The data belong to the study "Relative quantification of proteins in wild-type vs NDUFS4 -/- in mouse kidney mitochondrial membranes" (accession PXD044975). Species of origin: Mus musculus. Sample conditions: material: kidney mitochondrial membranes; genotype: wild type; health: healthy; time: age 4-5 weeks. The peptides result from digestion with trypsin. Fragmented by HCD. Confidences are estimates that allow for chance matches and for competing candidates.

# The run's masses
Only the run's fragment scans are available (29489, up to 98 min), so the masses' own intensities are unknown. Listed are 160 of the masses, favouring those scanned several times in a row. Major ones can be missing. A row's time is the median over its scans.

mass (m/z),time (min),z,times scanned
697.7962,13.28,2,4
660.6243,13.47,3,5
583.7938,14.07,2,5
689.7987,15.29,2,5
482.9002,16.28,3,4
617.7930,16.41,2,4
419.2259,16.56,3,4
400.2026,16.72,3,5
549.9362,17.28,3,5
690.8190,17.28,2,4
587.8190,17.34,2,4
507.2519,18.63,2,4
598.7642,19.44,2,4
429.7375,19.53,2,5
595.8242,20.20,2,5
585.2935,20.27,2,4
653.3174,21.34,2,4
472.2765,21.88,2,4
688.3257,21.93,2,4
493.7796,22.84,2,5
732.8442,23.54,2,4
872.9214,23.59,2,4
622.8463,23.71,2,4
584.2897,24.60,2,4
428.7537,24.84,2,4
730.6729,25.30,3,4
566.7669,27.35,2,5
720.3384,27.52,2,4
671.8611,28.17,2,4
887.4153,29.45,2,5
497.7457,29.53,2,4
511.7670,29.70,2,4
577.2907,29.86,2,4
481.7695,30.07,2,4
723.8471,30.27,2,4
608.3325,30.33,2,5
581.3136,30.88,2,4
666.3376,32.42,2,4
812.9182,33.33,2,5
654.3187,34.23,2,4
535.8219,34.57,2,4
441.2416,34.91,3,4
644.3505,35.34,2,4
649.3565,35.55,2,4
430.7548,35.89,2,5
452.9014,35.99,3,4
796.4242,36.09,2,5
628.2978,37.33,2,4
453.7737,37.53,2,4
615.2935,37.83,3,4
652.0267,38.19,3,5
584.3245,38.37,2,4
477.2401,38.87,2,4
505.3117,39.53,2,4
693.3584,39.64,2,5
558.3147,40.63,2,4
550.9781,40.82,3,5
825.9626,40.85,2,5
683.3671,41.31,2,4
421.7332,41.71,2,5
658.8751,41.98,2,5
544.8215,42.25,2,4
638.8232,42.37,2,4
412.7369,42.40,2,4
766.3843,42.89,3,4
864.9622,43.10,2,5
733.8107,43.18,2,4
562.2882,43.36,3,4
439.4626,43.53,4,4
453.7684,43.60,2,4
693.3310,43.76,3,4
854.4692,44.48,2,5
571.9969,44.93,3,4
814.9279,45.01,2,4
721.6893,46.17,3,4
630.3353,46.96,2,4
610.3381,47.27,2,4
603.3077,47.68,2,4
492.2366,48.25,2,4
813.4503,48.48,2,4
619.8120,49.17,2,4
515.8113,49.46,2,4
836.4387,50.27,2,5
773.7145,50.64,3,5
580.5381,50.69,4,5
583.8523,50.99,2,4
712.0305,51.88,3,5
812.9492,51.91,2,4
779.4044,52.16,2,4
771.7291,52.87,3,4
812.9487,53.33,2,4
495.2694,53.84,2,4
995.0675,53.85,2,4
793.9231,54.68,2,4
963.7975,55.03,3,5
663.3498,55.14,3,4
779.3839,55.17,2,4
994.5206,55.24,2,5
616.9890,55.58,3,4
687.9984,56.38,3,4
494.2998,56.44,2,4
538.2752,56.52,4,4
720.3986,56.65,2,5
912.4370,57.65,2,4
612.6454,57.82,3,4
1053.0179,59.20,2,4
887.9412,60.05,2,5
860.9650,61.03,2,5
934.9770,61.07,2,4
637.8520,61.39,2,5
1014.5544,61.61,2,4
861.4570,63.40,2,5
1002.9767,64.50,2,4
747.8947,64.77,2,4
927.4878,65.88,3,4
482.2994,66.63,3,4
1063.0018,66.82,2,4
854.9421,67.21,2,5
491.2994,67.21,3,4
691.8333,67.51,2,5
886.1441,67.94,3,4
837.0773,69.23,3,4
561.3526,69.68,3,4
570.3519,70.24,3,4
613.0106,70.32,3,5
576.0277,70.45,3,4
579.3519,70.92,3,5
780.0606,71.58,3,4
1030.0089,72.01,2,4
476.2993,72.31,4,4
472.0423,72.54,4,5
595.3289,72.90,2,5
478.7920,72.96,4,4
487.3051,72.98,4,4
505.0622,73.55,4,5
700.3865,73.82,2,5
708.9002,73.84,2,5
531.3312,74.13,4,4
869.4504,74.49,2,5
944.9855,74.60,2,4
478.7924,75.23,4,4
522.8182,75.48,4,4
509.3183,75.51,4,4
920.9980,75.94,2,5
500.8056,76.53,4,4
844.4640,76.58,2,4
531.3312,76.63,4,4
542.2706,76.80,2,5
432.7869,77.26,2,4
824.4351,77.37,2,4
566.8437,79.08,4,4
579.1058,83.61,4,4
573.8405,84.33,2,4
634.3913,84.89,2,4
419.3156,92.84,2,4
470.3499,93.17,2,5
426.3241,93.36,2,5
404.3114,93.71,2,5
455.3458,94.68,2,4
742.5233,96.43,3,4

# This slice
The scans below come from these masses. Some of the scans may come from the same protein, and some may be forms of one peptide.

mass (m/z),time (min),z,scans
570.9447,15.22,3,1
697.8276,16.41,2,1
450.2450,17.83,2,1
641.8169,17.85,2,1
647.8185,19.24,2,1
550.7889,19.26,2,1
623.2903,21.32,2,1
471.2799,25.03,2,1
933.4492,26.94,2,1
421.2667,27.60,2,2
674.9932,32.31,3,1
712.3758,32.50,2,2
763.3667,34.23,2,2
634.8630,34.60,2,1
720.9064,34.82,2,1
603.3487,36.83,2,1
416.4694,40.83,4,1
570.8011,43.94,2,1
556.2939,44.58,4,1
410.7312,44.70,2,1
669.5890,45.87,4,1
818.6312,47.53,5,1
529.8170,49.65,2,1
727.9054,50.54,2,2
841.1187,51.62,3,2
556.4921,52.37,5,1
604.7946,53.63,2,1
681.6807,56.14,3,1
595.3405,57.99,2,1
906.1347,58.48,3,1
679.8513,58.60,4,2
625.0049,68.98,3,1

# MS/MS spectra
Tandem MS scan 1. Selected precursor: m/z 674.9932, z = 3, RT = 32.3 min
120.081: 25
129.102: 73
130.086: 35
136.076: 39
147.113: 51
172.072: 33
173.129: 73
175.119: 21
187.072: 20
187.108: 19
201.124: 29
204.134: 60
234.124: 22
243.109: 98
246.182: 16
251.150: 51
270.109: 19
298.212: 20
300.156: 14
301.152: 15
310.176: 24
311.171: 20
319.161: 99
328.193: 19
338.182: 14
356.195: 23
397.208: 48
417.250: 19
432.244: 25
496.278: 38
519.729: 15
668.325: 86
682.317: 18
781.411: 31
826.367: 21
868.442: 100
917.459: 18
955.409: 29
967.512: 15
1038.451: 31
Peaks accounted for: 147.113 y1 | 310.176 y2 | 397.208 y3 | 496.278 y4 | 668.325 y6 | 781.411 y7 | 868.442 y8 | 967.512 y9 | 251.150 b2 | 338.182 b3 | 682.317 b7 | 826.367 b9 | 955.409 b10 | 129.102 y1-H2O | 130.086 y1-NH3 | 1038.451 b11-H2O | 519.729 b11-H2O++ | 173.129 internal-TV-CO | 187.072 internal-GE | 187.108 internal-VS | 201.124 internal-TV | 136.076 imm. Y
Plausible peptides:
#1 LHSGATDSGETVSIGDVSYK [confident]

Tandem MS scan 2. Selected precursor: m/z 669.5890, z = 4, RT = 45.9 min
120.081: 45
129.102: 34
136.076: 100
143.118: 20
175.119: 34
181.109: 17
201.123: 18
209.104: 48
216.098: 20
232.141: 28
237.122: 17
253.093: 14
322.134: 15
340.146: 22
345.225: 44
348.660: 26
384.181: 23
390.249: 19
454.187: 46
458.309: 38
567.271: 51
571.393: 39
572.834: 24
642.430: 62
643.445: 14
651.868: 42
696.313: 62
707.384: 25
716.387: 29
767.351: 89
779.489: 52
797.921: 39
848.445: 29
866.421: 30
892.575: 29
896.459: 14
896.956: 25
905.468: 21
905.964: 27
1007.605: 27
Peaks accounted for: 175.119 y1 | 232.141 y2 | 345.225 y3 | 458.309 y4 | 571.393 y5 | 642.430 y6 | 779.489 y7 | 390.249 y7++ | 892.575 y8 | 1007.605 y9 | 572.834 y10++ | 651.868 y12++ | 716.387 y13++ | 797.921 y14++ | 848.445 y15++ | 905.468 y16++ | 209.104 b2 | 340.146 b3 | 454.187 b4 | 567.271 b5 | 696.313 b6 | 348.660 b6++ | 767.351 b7 | 384.181 b7++ | 866.421 b8 | 707.384 y13-H2O++ | 896.459 y16-H2O++ | 896.956 y16-NH3++ | 322.134 b3-H2O | 181.109 a2 | 216.098 internal-NT | 253.093 internal-HD | 136.076 imm. Y | 905.964 y16++ isotope
Plausible peptides:
#1 HAMNLEAVNTYEGTHDIHALILGR [confident]

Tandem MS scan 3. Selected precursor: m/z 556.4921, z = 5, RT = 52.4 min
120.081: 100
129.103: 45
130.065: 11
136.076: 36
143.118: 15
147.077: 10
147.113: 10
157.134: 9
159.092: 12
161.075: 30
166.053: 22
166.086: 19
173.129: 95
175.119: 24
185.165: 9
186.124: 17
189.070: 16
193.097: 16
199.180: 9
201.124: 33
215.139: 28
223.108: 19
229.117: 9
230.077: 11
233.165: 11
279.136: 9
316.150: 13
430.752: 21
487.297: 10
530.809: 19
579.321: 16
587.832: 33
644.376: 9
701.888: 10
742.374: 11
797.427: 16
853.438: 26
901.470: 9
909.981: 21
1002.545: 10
Peaks accounted for: 175.119 y1 | 430.752 y7++ | 487.297 y8++ | 530.809 y9++ | 587.832 y10++ | 644.376 y11++ | 701.888 y12++ | 853.438 y15++ | 909.981 y16++ | 1002.545 y18++ | 797.427 y22+++ | 189.070 b2 | 579.321 y10-NH3++ | 901.470 y16-NH3++ | 161.075 a2 | 316.150 internal-ISD
Plausible peptides:
#1 GMSISDLAGKLSTDDLNSLIAHAHRR [probable]

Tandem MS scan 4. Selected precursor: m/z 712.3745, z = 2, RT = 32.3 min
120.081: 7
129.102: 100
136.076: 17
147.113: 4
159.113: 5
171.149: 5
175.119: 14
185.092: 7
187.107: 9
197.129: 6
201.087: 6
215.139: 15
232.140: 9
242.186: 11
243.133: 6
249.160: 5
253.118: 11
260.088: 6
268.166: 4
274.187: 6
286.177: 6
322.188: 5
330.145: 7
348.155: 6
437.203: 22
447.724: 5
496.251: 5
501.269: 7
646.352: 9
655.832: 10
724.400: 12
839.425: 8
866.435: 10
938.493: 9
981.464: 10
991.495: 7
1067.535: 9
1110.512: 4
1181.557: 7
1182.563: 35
Peaks accounted for: 175.119 y1 | 322.188 y2 | 724.400 y6 | 839.425 y7 | 938.493 y8 | 1067.535 y9 | 1182.563 y10 | 655.832 y11++ | 242.186 b2 | 120.081 imm. F
Plausible peptides:
#1 IKN(deam)EVDSTLTFR [confident]

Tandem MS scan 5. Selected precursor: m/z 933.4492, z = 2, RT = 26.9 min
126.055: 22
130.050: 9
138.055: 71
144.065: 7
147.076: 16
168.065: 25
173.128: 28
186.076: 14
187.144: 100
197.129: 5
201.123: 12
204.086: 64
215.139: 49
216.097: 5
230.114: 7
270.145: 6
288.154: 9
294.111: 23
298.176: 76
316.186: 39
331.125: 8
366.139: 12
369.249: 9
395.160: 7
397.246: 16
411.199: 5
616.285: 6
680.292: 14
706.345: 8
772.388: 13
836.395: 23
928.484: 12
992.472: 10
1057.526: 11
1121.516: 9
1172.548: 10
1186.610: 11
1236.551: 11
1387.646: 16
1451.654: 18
Peaks accounted for: 147.076 y1 | 294.111 y2 | 395.160 y3 | 680.292 y6 | 836.395 y7 | 992.472 y9 | 1121.516 y10 | 1236.551 y11 | 1451.654 y13 | 215.139 b2 | 316.186 b3 | 1186.610 b11 | 130.050 y1-NH3 | 230.114 y2-CH4SO | 928.484 y9-CH4SO | 1057.526 y10-CH4SO | 1172.548 y11-CH4SO | 1387.646 y13-CH4SO | 197.129 b2-H2O | 298.176 b3-H2O | 397.246 b4-H2O | 187.144 a2 | 173.128 internal-TV-CO | 201.123 internal-TV | 216.097 internal-SQ | 270.145 internal-TVS-H2O | 288.154 internal-TVS | 331.125 internal-SQD
Plausible peptides:
#1 TITVSQDEGVRPSTTM(ox)Q [confident]

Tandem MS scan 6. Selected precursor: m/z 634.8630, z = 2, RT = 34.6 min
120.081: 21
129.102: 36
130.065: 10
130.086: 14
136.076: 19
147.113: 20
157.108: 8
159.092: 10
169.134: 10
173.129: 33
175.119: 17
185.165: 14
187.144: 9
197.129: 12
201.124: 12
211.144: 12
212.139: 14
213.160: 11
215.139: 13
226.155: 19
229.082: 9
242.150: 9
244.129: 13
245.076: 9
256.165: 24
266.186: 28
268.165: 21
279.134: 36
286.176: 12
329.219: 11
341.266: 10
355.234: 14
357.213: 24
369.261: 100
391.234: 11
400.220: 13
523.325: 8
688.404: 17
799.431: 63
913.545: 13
Peaks accounted for: 175.119 y1 | 799.431 y7 | 400.220 y7++ | 215.139 b2 | 286.176 b3 | 357.213 b4 | 157.108 y1-H2O | 197.129 b2-H2O | 268.165 b3-H2O | 187.144 a2 | 329.219 a4 | 244.129 internal-TAA | 256.165 internal-AAI
Plausible peptides:
#1 LTAAIPPESLTR [likely]

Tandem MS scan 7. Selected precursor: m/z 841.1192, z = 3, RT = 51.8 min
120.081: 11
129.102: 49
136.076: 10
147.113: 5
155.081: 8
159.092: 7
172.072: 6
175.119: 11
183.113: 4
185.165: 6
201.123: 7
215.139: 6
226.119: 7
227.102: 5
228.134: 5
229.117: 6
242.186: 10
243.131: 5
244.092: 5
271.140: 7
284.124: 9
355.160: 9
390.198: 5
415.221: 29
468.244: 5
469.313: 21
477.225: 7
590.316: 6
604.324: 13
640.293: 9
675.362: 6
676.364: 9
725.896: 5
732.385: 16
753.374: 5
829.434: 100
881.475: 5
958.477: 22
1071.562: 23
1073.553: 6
Peaks accounted for: 175.119 y1 | 604.324 y6 | 675.362 y7 | 732.385 y8 | 829.434 y9 | 415.221 y9++ | 958.477 y10 | 1071.562 y11 | 242.186 b2 | 881.475 b8 | 676.364 b13++ | 725.896 b14++ | 155.081 internal-PG | 172.072 internal-GN | 183.113 internal-IS-H2O | 201.123 internal-IS | 226.119 internal-PGA | 227.102 internal-PE | 228.134 internal-GAV | 229.117 internal-DI | 271.140 internal-VGN | 284.124 internal-EPG | 355.160 internal-PEQ | 468.244 internal-PEQL | 640.293 internal-PEQLGD
Plausible peptides:
#1 LKPEQLGDISVGNVLEPGAGAVMAR [probable]

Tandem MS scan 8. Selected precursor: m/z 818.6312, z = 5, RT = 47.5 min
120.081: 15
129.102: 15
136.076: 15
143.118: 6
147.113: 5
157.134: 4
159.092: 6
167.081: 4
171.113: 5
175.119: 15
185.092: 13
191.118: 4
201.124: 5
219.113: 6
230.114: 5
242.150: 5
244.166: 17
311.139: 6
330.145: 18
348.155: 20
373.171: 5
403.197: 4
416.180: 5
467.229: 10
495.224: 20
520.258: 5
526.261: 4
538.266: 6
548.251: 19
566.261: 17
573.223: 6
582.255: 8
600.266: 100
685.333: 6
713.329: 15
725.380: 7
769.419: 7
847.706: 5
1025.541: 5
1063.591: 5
Peaks accounted for: 147.113 y1 | 244.166 y2 | 769.419 y8 | 1025.541 y29+++ | 373.171 b4 | 129.102 y1-H2O | 526.261 y6-H2O | 120.081 imm. F | 159.092 imm. W
Plausible peptides:
#1 GDVTTQVALQPALKFNGGGHINHTIFWTNLSPKGGGEPK as its M+2 isotope [possible]

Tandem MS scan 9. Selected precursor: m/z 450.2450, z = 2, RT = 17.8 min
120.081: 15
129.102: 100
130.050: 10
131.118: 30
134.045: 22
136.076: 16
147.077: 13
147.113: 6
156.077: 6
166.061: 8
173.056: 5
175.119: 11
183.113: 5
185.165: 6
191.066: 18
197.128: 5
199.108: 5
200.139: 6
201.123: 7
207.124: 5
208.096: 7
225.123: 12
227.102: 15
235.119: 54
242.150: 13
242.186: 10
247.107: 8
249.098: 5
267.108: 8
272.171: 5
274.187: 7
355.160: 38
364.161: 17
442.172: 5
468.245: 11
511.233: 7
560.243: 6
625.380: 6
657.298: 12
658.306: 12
Peaks accounted for: 134.045 y1 | 191.066 y2 | 658.306 y6 | 242.186 b2 | 173.056 y2-H2O
Plausible peptides:
#1 LKPEQLGD [possible]

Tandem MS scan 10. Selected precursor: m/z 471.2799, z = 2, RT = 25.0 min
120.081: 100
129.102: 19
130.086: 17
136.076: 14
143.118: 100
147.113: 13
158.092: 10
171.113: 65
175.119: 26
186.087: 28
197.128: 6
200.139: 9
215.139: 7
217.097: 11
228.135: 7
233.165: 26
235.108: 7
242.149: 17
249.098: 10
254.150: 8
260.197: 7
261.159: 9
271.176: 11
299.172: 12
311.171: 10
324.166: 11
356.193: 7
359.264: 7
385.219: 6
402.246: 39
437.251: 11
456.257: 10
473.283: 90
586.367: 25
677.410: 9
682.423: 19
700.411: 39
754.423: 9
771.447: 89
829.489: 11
Peaks accounted for: 175.119 y1 | 402.246 y4 | 473.283 y5 | 586.367 y6 | 700.411 y7 | 771.447 y8 | 171.113 b2 | 242.149 b3 | 356.193 b4 | 158.092 y1-NH3 | 271.176 y2-NH3 | 385.219 y4-NH3 | 456.257 y5-NH3 | 754.423 y8-NH3 | 143.118 a2 | 186.087 internal-AN | 200.139 internal-NI-CO | 228.135 internal-NI | 299.172 internal-ANI
Plausible peptides:
#1 AVANIAGGIR [confident]

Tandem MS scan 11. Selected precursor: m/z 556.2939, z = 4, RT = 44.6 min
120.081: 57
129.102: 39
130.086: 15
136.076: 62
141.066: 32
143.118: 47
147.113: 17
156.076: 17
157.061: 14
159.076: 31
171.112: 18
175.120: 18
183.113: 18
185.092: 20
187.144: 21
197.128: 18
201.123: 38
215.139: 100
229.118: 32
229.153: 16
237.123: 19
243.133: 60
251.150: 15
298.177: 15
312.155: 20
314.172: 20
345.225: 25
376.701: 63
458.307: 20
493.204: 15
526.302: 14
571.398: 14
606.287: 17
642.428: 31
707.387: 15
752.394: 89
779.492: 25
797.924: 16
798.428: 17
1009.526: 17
Compared with scan 2, this peptide measures about 453.18 Da lighter. Recurring here: scan 2's y1, y3, y4, y5, y6, y7 and y14++. Moved by the same mass: that scan's b6 to 243.133 (b2 here), b7 to 314.172 (b3 here).
Peaks accounted for: 175.120 y1 | 345.225 y3 | 458.307 y4 | 571.398 y5 | 642.428 y6 | 779.492 y7 | 797.924 y14++ | 243.133 b2 | 314.172 b3 | 707.387 y13-H2O++ | 215.139 a2 | 136.076 imm. Y | 798.428 y14++ isotope
Plausible peptides:
#1 LEAVNTYEGTHDIHALILGR [probable]

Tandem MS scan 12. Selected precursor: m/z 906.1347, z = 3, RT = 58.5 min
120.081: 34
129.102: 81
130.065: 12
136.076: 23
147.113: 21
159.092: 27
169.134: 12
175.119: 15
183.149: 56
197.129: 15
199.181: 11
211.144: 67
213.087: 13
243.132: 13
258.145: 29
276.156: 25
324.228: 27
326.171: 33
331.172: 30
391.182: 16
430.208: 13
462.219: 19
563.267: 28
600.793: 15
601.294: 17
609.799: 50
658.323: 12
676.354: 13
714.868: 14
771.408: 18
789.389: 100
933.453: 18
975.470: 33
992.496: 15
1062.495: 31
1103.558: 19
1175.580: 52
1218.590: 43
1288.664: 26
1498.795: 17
Peaks accounted for: 147.113 y1 | 276.156 y2 | 391.182 y3 | 462.219 y4 | 563.267 y5 | 676.354 y6 | 933.453 y8 | 1062.495 y9 | 1175.580 y10 | 1288.664 y11 | 1498.795 y13 | 331.172 b3 | 789.389 b7 | 975.470 b8 | 1103.558 b9 | 1218.590 b10 | 609.799 b10++ | 658.323 b11++ | 714.868 b12++ | 771.408 b13++ | 129.102 y1-H2O | 258.145 y2-H2O | 600.793 b10-H2O++ | 169.134 internal-PV-CO | 183.149 internal-PL-CO | 197.129 internal-PV | 211.144 internal-PL | 213.087 internal-DP | 243.132 internal-LE | 324.228 internal-PLI | 326.171 internal-DPL | 430.208 internal-DWK | 120.081 imm. F | 159.092 imm. W | 601.294 b10-H2O++ isotope
Plausible peptides:
#1 SSRPVFDWKDPLILEEQLTADEK [confident]

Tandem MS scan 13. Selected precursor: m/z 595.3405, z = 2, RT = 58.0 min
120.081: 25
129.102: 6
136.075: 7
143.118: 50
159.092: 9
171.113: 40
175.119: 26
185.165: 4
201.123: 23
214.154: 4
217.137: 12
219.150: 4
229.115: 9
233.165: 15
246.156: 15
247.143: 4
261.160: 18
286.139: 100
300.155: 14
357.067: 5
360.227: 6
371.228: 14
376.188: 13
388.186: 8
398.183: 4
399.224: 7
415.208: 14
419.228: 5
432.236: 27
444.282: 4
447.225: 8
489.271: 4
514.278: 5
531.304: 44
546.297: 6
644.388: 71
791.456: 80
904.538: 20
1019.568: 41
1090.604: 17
Peaks accounted for: 175.119 y1 | 246.156 y2 | 432.236 y3 | 531.304 y4 | 644.388 y5 | 791.456 y6 | 904.538 y7 | 1019.568 y8 | 1090.604 y9 | 171.113 b2 | 286.139 b3 | 399.224 b4 | 546.297 b5 | 415.208 y3-NH3 | 514.278 y4-NH3 | 143.118 a2 | 371.228 a4 | 233.165 internal-LF-CO | 261.160 internal-LF | 300.155 internal-ADL | 360.227 internal-FIV | 376.188 internal-DLF | 447.225 internal-ADLF | 489.271 internal-DLFI | 120.081 imm. F | 159.092 imm. W
Plausible peptides:
#1 VADLFIVWAR [confident]

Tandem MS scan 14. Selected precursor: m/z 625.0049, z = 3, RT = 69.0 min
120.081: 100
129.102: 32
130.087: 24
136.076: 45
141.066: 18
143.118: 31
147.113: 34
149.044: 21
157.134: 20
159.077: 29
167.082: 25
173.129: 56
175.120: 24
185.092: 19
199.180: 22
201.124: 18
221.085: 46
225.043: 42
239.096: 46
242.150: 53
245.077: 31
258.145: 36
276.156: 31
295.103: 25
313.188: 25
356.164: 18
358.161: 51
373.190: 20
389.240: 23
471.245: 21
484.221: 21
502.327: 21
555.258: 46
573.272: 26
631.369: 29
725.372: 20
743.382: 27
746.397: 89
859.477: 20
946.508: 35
Peaks accounted for: 147.113 y1 | 276.156 y2 | 389.240 y3 | 502.327 y4 | 631.369 y5 | 746.397 y6 | 859.477 y7 | 946.508 y8 | 573.272 b5 | 743.382 b7 | 129.102 y1-H2O | 130.087 y1-NH3 | 258.145 y2-H2O | 356.164 b3-H2O | 484.221 b4-H2O | 555.258 b5-H2O | 725.372 b7-H2O | 242.150 internal-ALG | 313.188 internal-LQA | 358.161 internal-IDE | 373.190 internal-MLQ | 471.245 internal-IDEL
Plausible peptides:
#1 EMLQALGLASIDELIEK [confident]

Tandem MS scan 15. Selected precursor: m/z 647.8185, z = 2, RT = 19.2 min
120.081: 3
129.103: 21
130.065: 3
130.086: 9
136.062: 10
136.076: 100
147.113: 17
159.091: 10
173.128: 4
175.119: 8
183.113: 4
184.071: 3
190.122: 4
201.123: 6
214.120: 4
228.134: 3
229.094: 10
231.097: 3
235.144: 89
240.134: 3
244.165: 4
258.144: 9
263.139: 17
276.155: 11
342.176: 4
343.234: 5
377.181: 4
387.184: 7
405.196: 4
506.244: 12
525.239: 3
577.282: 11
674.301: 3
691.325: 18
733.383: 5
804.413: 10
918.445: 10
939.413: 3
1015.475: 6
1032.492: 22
Peaks accounted for: 147.113 y1 | 276.155 y2 | 405.196 y3 | 506.244 y4 | 577.282 y5 | 691.325 y6 | 804.413 y7 | 918.445 y8 | 1032.492 y9 | 263.139 b2 | 377.181 b3 | 129.103 y1-H2O | 130.086 y1-NH3 | 258.144 y2-H2O | 387.184 y3-H2O | 674.301 y6-NH3 | 1015.475 y9-NH3 | 235.144 a2 | 214.120 internal-VN | 228.134 internal-NL | 229.094 internal-NN | 231.097 internal-TE | 342.176 internal-NNL | 136.076 imm. Y
Plausible peptides:
#1 YVNNLNATEEK [confident]

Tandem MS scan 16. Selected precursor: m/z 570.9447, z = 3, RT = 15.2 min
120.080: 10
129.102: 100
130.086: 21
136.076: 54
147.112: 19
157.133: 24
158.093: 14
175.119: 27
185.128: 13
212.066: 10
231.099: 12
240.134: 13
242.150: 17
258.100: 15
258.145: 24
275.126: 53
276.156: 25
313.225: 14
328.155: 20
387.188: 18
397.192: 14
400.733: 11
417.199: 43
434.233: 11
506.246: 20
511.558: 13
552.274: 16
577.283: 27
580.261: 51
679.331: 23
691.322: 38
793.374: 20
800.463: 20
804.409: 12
Against scan 15, the neutral mass is about 416.19 Da heavier. Recurring here: scan 15's y1, y2, y4, y5, y6 and y7. Moved by the same mass: scan 15's b2 to 679.331 (b6 here), b3 to 793.374 (b7 here).
Peaks accounted for: 147.112 y1 | 276.156 y2 | 506.246 y4 | 577.283 y5 | 691.322 y6 | 804.409 y7 | 275.126 b2 | 417.199 b4 | 580.261 b5 | 679.331 b6 | 793.374 b7 | 397.192 b7++ | 129.102 y1-H2O | 130.086 y1-NH3 | 258.145 y2-H2O | 387.188 y3-H2O | 328.155 b3-H2O | 231.099 internal-TE | 136.076 imm. Y
Plausible peptides:
#1 HHAAYVNNLNATEEK [confident]

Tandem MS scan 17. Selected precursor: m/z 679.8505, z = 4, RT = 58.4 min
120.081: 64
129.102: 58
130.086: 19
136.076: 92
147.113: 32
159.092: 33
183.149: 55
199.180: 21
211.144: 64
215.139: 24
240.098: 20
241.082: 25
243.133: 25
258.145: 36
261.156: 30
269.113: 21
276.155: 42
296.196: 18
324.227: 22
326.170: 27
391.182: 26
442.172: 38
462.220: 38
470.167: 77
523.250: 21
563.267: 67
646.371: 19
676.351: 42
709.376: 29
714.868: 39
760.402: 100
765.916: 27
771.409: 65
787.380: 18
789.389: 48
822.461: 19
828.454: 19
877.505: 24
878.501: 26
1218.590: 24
Same neutral mass as scan 12, at another charge and at about the same time. Recurring here: scan 12's b12++, b13++, y1, y2, y3, y4, y5 and y6.
Peaks accounted for: 147.113 y1 | 276.155 y2 | 391.182 y3 | 462.220 y4 | 563.267 y5 | 676.351 y6 | 789.389 b7 | 1218.590 b10 | 714.868 b12++ | 771.409 b13++ | 129.102 y1-H2O | 130.086 y1-NH3 | 258.145 y2-H2O | 787.380 y7-NH3 | 324.227 internal-PLI | 326.170 internal-DPL | 120.081 imm. F | 159.092 imm. W
Plausible peptides:
#1 SSRPVFDWKDPLILEEQLTADEK [probable]

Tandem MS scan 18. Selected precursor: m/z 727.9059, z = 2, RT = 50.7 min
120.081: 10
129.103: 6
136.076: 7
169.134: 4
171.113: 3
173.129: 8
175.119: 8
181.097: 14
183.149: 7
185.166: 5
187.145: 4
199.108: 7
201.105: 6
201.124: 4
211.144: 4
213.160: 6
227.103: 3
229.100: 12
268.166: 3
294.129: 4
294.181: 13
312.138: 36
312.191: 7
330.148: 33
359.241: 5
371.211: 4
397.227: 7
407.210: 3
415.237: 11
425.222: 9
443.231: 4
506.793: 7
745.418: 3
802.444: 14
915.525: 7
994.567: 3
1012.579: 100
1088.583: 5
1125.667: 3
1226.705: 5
Peaks accounted for: 175.119 y1 | 359.241 y3 | 745.418 y7 | 802.444 y8 | 915.525 y9 | 1012.579 y10 | 506.793 y10++ | 1125.667 y11 | 1226.705 y12 | 229.100 b2 | 330.148 b3 | 443.231 b4 | 994.567 y10-H2O | 312.138 b3-H2O | 425.222 b4-H2O | 201.105 a2 | 415.237 a4 | 171.113 internal-LG | 181.097 internal-PT-H2O | 183.149 internal-IP-CO | 199.108 internal-PT | 211.144 internal-IP | 268.166 internal-PLG | 294.181 internal-PTI-H2O | 312.191 internal-PTI
Plausible peptides:
#1 MPTIPLGSAVEAIR [confident]

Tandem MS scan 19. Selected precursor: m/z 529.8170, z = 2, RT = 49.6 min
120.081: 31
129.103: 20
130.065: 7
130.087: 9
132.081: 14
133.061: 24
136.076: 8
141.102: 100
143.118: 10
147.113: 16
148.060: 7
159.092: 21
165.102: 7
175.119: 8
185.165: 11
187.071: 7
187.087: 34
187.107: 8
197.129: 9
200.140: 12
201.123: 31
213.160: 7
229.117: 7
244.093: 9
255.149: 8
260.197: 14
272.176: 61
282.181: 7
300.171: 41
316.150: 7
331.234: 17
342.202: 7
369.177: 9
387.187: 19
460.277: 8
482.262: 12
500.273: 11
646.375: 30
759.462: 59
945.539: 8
Peaks accounted for: 147.113 y1 | 260.197 y2 | 331.234 y3 | 460.277 y4 | 646.375 y6 | 759.462 y7 | 945.539 y8 | 300.171 b2 | 129.103 y1-H2O | 130.087 y1-NH3 | 272.176 a2 | 316.150 internal-SVE | 387.187 internal-SVEA | 159.092 imm. W
Plausible peptides:
#1 LWLSVEALK [confident]

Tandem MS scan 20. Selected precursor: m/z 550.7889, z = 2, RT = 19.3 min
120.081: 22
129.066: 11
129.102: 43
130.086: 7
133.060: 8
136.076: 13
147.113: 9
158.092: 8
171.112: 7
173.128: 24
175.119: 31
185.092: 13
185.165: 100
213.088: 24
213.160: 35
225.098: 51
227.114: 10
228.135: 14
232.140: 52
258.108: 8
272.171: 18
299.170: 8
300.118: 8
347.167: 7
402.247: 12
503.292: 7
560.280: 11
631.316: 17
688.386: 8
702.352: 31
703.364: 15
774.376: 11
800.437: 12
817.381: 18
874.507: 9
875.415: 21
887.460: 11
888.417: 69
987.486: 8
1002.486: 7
Peaks accounted for: 175.119 y1 | 232.140 y2 | 347.167 y3 | 560.280 y5 | 631.316 y6 | 702.352 y7 | 817.381 y8 | 888.417 y9 | 987.486 y10 | 213.160 b2 | 158.092 y1-NH3 | 185.165 a2 | 171.112 internal-VA | 258.108 internal-ADA
Plausible peptides:
#1 IVADAANVDGR [confident]

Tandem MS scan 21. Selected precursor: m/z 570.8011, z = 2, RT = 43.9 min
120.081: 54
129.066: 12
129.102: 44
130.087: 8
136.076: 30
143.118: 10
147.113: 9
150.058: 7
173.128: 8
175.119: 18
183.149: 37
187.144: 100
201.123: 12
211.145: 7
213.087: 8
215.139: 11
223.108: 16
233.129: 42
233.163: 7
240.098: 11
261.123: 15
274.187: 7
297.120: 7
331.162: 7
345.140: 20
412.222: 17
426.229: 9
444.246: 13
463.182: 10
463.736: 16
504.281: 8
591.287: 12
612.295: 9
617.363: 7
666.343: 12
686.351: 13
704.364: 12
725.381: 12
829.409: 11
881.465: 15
Peaks accounted for: 223.108 y2 | 666.343 y6 | 829.409 y7 | 463.736 y8++ | 215.139 b2 | 187.144 a2 | 331.162 internal-SDK | 444.246 internal-SDKL | 463.182 internal-PYSD | 504.281 internal-DKLF | 704.364 internal-PYSDKL | 120.081 imm. F | 136.076 imm. Y
Plausible peptides:
#1 TIPYSDKLFG [likely]

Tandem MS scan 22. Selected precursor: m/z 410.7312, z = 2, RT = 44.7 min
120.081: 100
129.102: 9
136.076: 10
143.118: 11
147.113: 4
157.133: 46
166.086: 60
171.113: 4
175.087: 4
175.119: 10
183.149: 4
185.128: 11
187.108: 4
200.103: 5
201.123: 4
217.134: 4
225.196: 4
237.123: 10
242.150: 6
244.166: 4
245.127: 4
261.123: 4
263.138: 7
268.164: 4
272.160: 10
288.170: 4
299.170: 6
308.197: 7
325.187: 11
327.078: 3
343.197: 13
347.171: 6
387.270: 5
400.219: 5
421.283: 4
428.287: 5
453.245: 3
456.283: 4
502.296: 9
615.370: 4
Peaks accounted for: 166.086 y1 | 237.123 y2 | 185.128 b2 | 343.197 b4 | 456.283 b5 | 347.171 y3-H2O | 268.164 b3-H2O | 325.187 b4-H2O | 157.133 a2 | 428.287 a5 | 143.118 internal-GI-CO | 171.113 internal-GI | 200.103 internal-QA | 242.150 internal-IQ | 272.160 internal-ITG | 299.170 internal-GIQ | 400.219 internal-TGIQ | 120.081 imm. F
Plausible peptides:
#1 AITGIQAF [confident]

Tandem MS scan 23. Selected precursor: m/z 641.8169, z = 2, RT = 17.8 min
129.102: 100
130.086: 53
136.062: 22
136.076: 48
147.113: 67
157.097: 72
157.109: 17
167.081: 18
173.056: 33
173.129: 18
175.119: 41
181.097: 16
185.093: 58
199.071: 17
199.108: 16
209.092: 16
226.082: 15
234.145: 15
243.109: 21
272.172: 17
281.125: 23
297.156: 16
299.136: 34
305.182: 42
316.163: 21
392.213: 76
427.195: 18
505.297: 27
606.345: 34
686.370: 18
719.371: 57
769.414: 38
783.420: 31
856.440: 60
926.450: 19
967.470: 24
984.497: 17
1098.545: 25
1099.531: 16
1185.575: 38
Peaks accounted for: 147.113 y1 | 305.182 y3 | 392.213 y4 | 505.297 y5 | 606.345 y6 | 769.414 y7 | 856.440 y8 | 984.497 y9 | 1098.545 y10 | 1185.575 y11 | 185.093 b2 | 299.136 b3 | 427.195 b4 | 129.102 y1-H2O | 130.086 y1-NH3 | 967.470 y9-NH3 | 167.081 b2-H2O | 281.125 b3-H2O | 157.097 a2 | 243.109 internal-NQ | 136.076 imm. Y
Plausible peptides:
#1 PSNQSYTLSGTK [confident]

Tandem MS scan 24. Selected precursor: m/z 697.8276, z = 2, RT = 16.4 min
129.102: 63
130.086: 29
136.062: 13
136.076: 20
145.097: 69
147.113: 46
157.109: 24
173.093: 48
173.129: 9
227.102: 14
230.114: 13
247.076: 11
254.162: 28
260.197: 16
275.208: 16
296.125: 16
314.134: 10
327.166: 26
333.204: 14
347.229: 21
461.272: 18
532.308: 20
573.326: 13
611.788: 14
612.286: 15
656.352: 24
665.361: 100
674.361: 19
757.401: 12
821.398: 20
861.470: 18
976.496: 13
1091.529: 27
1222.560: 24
Peaks accounted for: 147.113 y1 | 275.208 y2 | 461.272 y4 | 532.308 y5 | 861.470 y8 | 976.496 y9 | 1091.529 y10 | 1222.560 y11 | 611.788 y11++ | 173.093 b2 | 129.102 y1-H2O | 130.086 y1-NH3 | 145.097 a2 | 247.076 internal-MD | 612.286 y11++ isotope
Plausible peptides:
#1 TAMDN(deam)SEIAGEKK [confident]

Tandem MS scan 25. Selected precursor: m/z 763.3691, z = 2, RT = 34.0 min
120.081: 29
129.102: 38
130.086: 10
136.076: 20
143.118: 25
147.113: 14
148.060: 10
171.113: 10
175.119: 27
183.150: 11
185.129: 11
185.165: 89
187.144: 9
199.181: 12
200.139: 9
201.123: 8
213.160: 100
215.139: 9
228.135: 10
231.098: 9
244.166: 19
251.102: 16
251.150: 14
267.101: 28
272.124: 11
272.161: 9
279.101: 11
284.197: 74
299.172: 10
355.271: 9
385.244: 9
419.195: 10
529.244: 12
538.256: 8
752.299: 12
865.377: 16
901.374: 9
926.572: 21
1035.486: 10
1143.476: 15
Peaks accounted for: 148.060 y1 | 279.101 y2 | 529.244 y4 | 901.374 y7 | 1143.476 y9 | 213.160 b2 | 284.197 b3 | 185.165 a2 | 143.118 internal-AV-CO | 171.113 internal-AV | 185.129 internal-LA | 251.150 internal-HL
Plausible peptides:
#1 VLAVNQENEHLME [confident]

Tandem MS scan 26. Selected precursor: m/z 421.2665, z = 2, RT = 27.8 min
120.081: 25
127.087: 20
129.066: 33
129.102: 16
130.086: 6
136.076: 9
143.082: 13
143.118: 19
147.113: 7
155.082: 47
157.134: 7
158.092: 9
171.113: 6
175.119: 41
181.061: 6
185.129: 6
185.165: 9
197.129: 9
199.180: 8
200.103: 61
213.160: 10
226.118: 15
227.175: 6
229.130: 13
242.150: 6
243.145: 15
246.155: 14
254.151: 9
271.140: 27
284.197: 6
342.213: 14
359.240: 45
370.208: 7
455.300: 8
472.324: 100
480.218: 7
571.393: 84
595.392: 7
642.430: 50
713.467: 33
Peaks accounted for: 175.119 y1 | 246.155 y2 | 359.240 y3 | 472.324 y4 | 571.393 y5 | 642.430 y6 | 713.467 y7 | 129.066 b2 | 200.103 b3 | 271.140 b4 | 370.208 b5 | 158.092 y1-NH3 | 229.130 y2-NH3 | 342.213 y3-NH3 | 455.300 y4-NH3 | 243.145 a4 | 143.082 internal-AA | 143.118 internal-AV-CO | 157.134 internal-LA-CO | 171.113 internal-AV | 185.129 internal-LA | 185.165 internal-VL-CO | 199.180 internal-LL-CO | 213.160 internal-VL | 227.175 internal-LL | 242.150 internal-AAV | 284.197 internal-AVL
Plausible peptides:
#1 GAAAVLLAR [confident]

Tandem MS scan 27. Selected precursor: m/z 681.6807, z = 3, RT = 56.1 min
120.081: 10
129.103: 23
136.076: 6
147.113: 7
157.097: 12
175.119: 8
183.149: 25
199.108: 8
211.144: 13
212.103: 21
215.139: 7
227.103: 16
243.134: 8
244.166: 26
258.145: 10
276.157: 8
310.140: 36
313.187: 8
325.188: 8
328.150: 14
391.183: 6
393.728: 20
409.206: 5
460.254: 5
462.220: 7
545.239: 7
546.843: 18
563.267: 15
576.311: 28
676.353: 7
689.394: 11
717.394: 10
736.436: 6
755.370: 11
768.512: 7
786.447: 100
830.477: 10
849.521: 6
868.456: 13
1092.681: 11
Against scan 17, this peptide measures about 673.35 Da lighter. Recurring here: that scan's y1, y2, y3, y4, y5 and y6. Moved by the same mass: scan 17's b10 to 545.239 (b4 here).
Peaks accounted for: 147.113 y1 | 276.157 y2 | 391.183 y3 | 462.220 y4 | 563.267 y5 | 676.353 y6 | 545.239 b4 | 755.370 b6 | 868.456 b7 | 129.103 y1-H2O | 258.145 y2-H2O
Plausible peptides:
#1 DWKDPLILEEQLTADEK [confident]

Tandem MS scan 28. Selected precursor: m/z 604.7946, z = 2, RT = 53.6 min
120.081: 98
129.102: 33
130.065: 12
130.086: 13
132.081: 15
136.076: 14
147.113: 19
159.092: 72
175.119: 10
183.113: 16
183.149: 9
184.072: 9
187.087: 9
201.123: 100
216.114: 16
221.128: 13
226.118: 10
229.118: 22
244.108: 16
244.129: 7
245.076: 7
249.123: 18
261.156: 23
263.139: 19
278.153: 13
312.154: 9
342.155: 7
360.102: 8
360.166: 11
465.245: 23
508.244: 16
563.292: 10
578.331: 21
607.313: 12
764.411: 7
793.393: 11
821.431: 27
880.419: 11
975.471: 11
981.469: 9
Peaks accounted for: 147.113 y1 | 261.156 y2 | 465.245 y4 | 578.331 y5 | 764.411 y6 | 821.431 y7 | 129.102 y1-H2O | 130.086 y1-NH3 | 244.129 y2-NH3 | 184.072 b3-H2O | 216.114 internal-GW-CO | 244.108 internal-GW | 120.081 imm. F | 159.092 imm. W
Plausible peptides:
#1 GSGWGWLGFNK [confident]

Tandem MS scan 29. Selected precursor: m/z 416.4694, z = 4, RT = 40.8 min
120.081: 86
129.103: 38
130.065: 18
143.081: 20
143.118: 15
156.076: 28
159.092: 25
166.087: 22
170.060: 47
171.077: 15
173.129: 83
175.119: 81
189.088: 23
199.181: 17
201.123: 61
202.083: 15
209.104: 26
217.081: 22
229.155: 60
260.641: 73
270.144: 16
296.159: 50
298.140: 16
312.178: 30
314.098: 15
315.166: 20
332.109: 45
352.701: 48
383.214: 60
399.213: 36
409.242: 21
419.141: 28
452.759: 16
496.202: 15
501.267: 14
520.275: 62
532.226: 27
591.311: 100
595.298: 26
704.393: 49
Peaks accounted for: 175.119 y1 | 312.178 y2 | 383.214 y3 | 520.275 y4 | 260.641 y4++ | 591.311 y5 | 296.159 y5++ | 704.393 y6 | 352.701 y6++ | 409.242 y7++ | 452.759 y8++ | 201.123 b2 | 532.226 b5 | 501.267 y9-NH3++ | 173.129 a2 | 171.077 internal-ST-H2O | 189.088 internal-ST | 202.083 internal-NS | 209.104 internal-AH | 217.081 internal-TD | 314.098 internal-TDD-H2O | 315.166 internal-LNS | 332.109 internal-TDD | 419.141 internal-STDD
Plausible peptides:
#1 LSTDDLNSLIAHAHR [confident]

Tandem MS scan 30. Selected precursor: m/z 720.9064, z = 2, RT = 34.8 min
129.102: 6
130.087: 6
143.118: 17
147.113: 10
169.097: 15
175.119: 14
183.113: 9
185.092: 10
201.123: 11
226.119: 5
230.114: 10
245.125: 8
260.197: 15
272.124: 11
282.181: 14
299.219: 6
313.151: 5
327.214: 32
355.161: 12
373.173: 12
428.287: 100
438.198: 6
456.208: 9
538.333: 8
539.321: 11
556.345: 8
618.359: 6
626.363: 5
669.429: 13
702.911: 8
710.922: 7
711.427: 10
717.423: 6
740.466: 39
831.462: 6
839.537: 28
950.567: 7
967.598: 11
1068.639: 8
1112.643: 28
Peaks accounted for: 147.113 y1 | 260.197 y2 | 428.287 y4 | 556.345 y5 | 669.429 y6 | 740.466 y7 | 839.537 y8 | 967.598 y9 | 1068.639 y10 | 272.124 b3 | 373.173 b4 | 129.102 y1-H2O | 130.087 y1-NH3 | 539.321 y5-NH3 | 950.567 y9-NH3 | 626.363 y12-NH3++ | 355.161 b4-H2O | 456.208 b5-H2O | 169.097 internal-PA | 183.113 internal-VT-H2O | 201.123 internal-VT | 226.119 internal-QP | 230.114 internal-TQ | 282.181 internal-PAL
Plausible peptides:
#1 GDVTTQVALQPALK [confident]

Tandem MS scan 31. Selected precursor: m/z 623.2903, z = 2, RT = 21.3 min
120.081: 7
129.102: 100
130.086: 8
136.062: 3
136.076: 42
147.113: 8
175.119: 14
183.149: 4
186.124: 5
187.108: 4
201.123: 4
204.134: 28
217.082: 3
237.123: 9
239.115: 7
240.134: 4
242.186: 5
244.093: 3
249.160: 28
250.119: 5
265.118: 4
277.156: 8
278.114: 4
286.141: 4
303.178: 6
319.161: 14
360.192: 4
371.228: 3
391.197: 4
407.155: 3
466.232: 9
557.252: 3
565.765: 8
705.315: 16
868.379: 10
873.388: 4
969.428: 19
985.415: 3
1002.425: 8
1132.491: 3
Peaks accounted for: 175.119 y1 | 303.178 y2 | 705.315 y6 | 868.379 y7 | 969.428 y8 | 1132.491 y9 | 277.156 b2 | 360.192 b3-H2O | 249.160 a2 | 136.076 imm. Y
Plausible peptides:
#1 IYTYGSEEQR [confident]

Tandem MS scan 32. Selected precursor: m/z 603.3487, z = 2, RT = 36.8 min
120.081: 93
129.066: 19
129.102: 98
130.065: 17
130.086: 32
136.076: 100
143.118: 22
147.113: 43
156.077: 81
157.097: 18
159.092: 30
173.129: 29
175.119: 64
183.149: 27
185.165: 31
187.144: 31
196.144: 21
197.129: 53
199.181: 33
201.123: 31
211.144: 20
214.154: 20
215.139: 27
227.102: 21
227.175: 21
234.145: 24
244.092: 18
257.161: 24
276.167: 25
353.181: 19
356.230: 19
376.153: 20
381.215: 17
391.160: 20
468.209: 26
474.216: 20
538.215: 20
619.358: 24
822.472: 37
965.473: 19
Peaks accounted for: 147.113 y1 | 381.215 y3 | 822.472 y8 | 157.097 b2 | 130.086 y1-NH3 | 201.123 y2-NH3 | 129.102 a2 | 136.076 imm. Y
Plausible peptides:
#1 VGGGIGGTILYAK [likely]

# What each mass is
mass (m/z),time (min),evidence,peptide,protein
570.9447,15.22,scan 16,HHAAYVNNLNATEEK,Sod2
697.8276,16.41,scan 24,TAMDN(deam)SEIAGEKK,Immt
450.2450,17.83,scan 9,LKPEQLGD (only a guess),"Acaa1a (or a close relative), if the peptide is right"
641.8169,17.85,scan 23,PSNQSYTLSGTK,Gcdh
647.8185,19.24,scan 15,YVNNLNATEEK,Sod2
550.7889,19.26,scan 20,IVADAANVDGR,Vwa8
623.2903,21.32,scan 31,IYTYGSEEQR,Gcdh
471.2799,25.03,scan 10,AVANIAGGIR,Acaa1a (or a close relative)
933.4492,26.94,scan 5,TITVSQDEGVRPSTTM(ox)Q,Acaa1a (or a close relative)
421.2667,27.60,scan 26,GAAAVLLAR,Acaa1a (or a close relative)
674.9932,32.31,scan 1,LHSGATDSGETVSIGDVSYK,Vwa8
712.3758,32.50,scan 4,IKN(deam)EVDSTLTFR,Sdhb
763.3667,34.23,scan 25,VLAVNQENEHLME,Actn4
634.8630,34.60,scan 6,LTAAIPPESLTR (uncertain),"Immt, if the peptide is right"
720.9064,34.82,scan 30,GDVTTQVALQPALK,Sod2
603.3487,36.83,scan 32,VGGGIGGTILYAK (uncertain),"Immt, if the peptide is right"
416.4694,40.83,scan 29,LSTDDLNSLIAHAHR,Immt
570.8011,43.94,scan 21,TIPYSDKLFG (uncertain),"Immt, if the peptide is right"
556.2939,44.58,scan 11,LEAVNTYEGTHDIHALILGR,Gcdh
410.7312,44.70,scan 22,AITGIQAF,Gcdh
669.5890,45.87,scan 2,HAMNLEAVNTYEGTHDIHALILGR,Gcdh
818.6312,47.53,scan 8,GDVTTQVALQPALKFNGGGHINHTIFWTNLSPKGGGEPK as its M+2 isotope (uncertain),"Sod2, if the peptide is right"
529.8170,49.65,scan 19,LWLSVEALK,Immt
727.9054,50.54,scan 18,MPTIPLGSAVEAIR,Immt
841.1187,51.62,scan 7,LKPEQLGDISVGNVLEPGAGAVMAR,Acaa1a
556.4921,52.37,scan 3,GMSISDLAGKLSTDDLNSLIAHAHRR,Immt
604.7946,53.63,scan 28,GSGWGWLGFNK,Sod2
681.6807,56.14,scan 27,DWKDPLILEEQLTADEK,Gcdh
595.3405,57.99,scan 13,VADLFIVWAR,Gcdh
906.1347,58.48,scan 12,SSRPVFDWKDPLILEEQLTADEK,Gcdh
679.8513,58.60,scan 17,SSRPVFDWKDPLILEEQLTADEK,Gcdh
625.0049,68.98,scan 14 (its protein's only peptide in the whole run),EMLQALGLASIDELIEK,Gldc (rests on one peptide)

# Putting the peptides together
- Scans 1 and 20: 2 peptides of von Willebrand factor A domain-containing protein 8 (Vwa8, Q8CC88). These scans cover residues 46-65 and 876-886 of its 1905 residues.
- Scans 2, 11, 12, 13, 17, 22, 23, 27 and 31: 8 peptides of Glutaryl-CoA dehydrogenase, mitochondrial (Gcdh, Q60759). These scans cover residues 43-65, 152-161, 199-210, 218-227 and 403-434 of its 438 residues.
- Scans 3, 18, 19, 24 and 29: 5 peptides of MICOS complex subunit Mic60 (Immt, Q8CAQ8). These scans cover residues 257-269, 385-410, 568-576 and 586-599 of its 757 residues. Scans 6, 21 and 32 may belong here too.
- Scans 5, 7, 10 and 26: 4 peptides of 3-ketoacyl-CoA thiolase A, peroxisomal (Acaa1a, Q921H8). These scans cover residues 78-102, 129-138, 239-255 and 281-289 of its 424 residues. 3 of the peptides could also come from a close relative. Scan 9 may belong here too.
- Scans 15, 16, 28 and 30: 4 peptides of Superoxide dismutase [Mn], mitochondrial (Sod2, P09671). These scans cover residues 54-68, 76-89 and 144-154 of its 222 residues. Scan 8 may belong here too.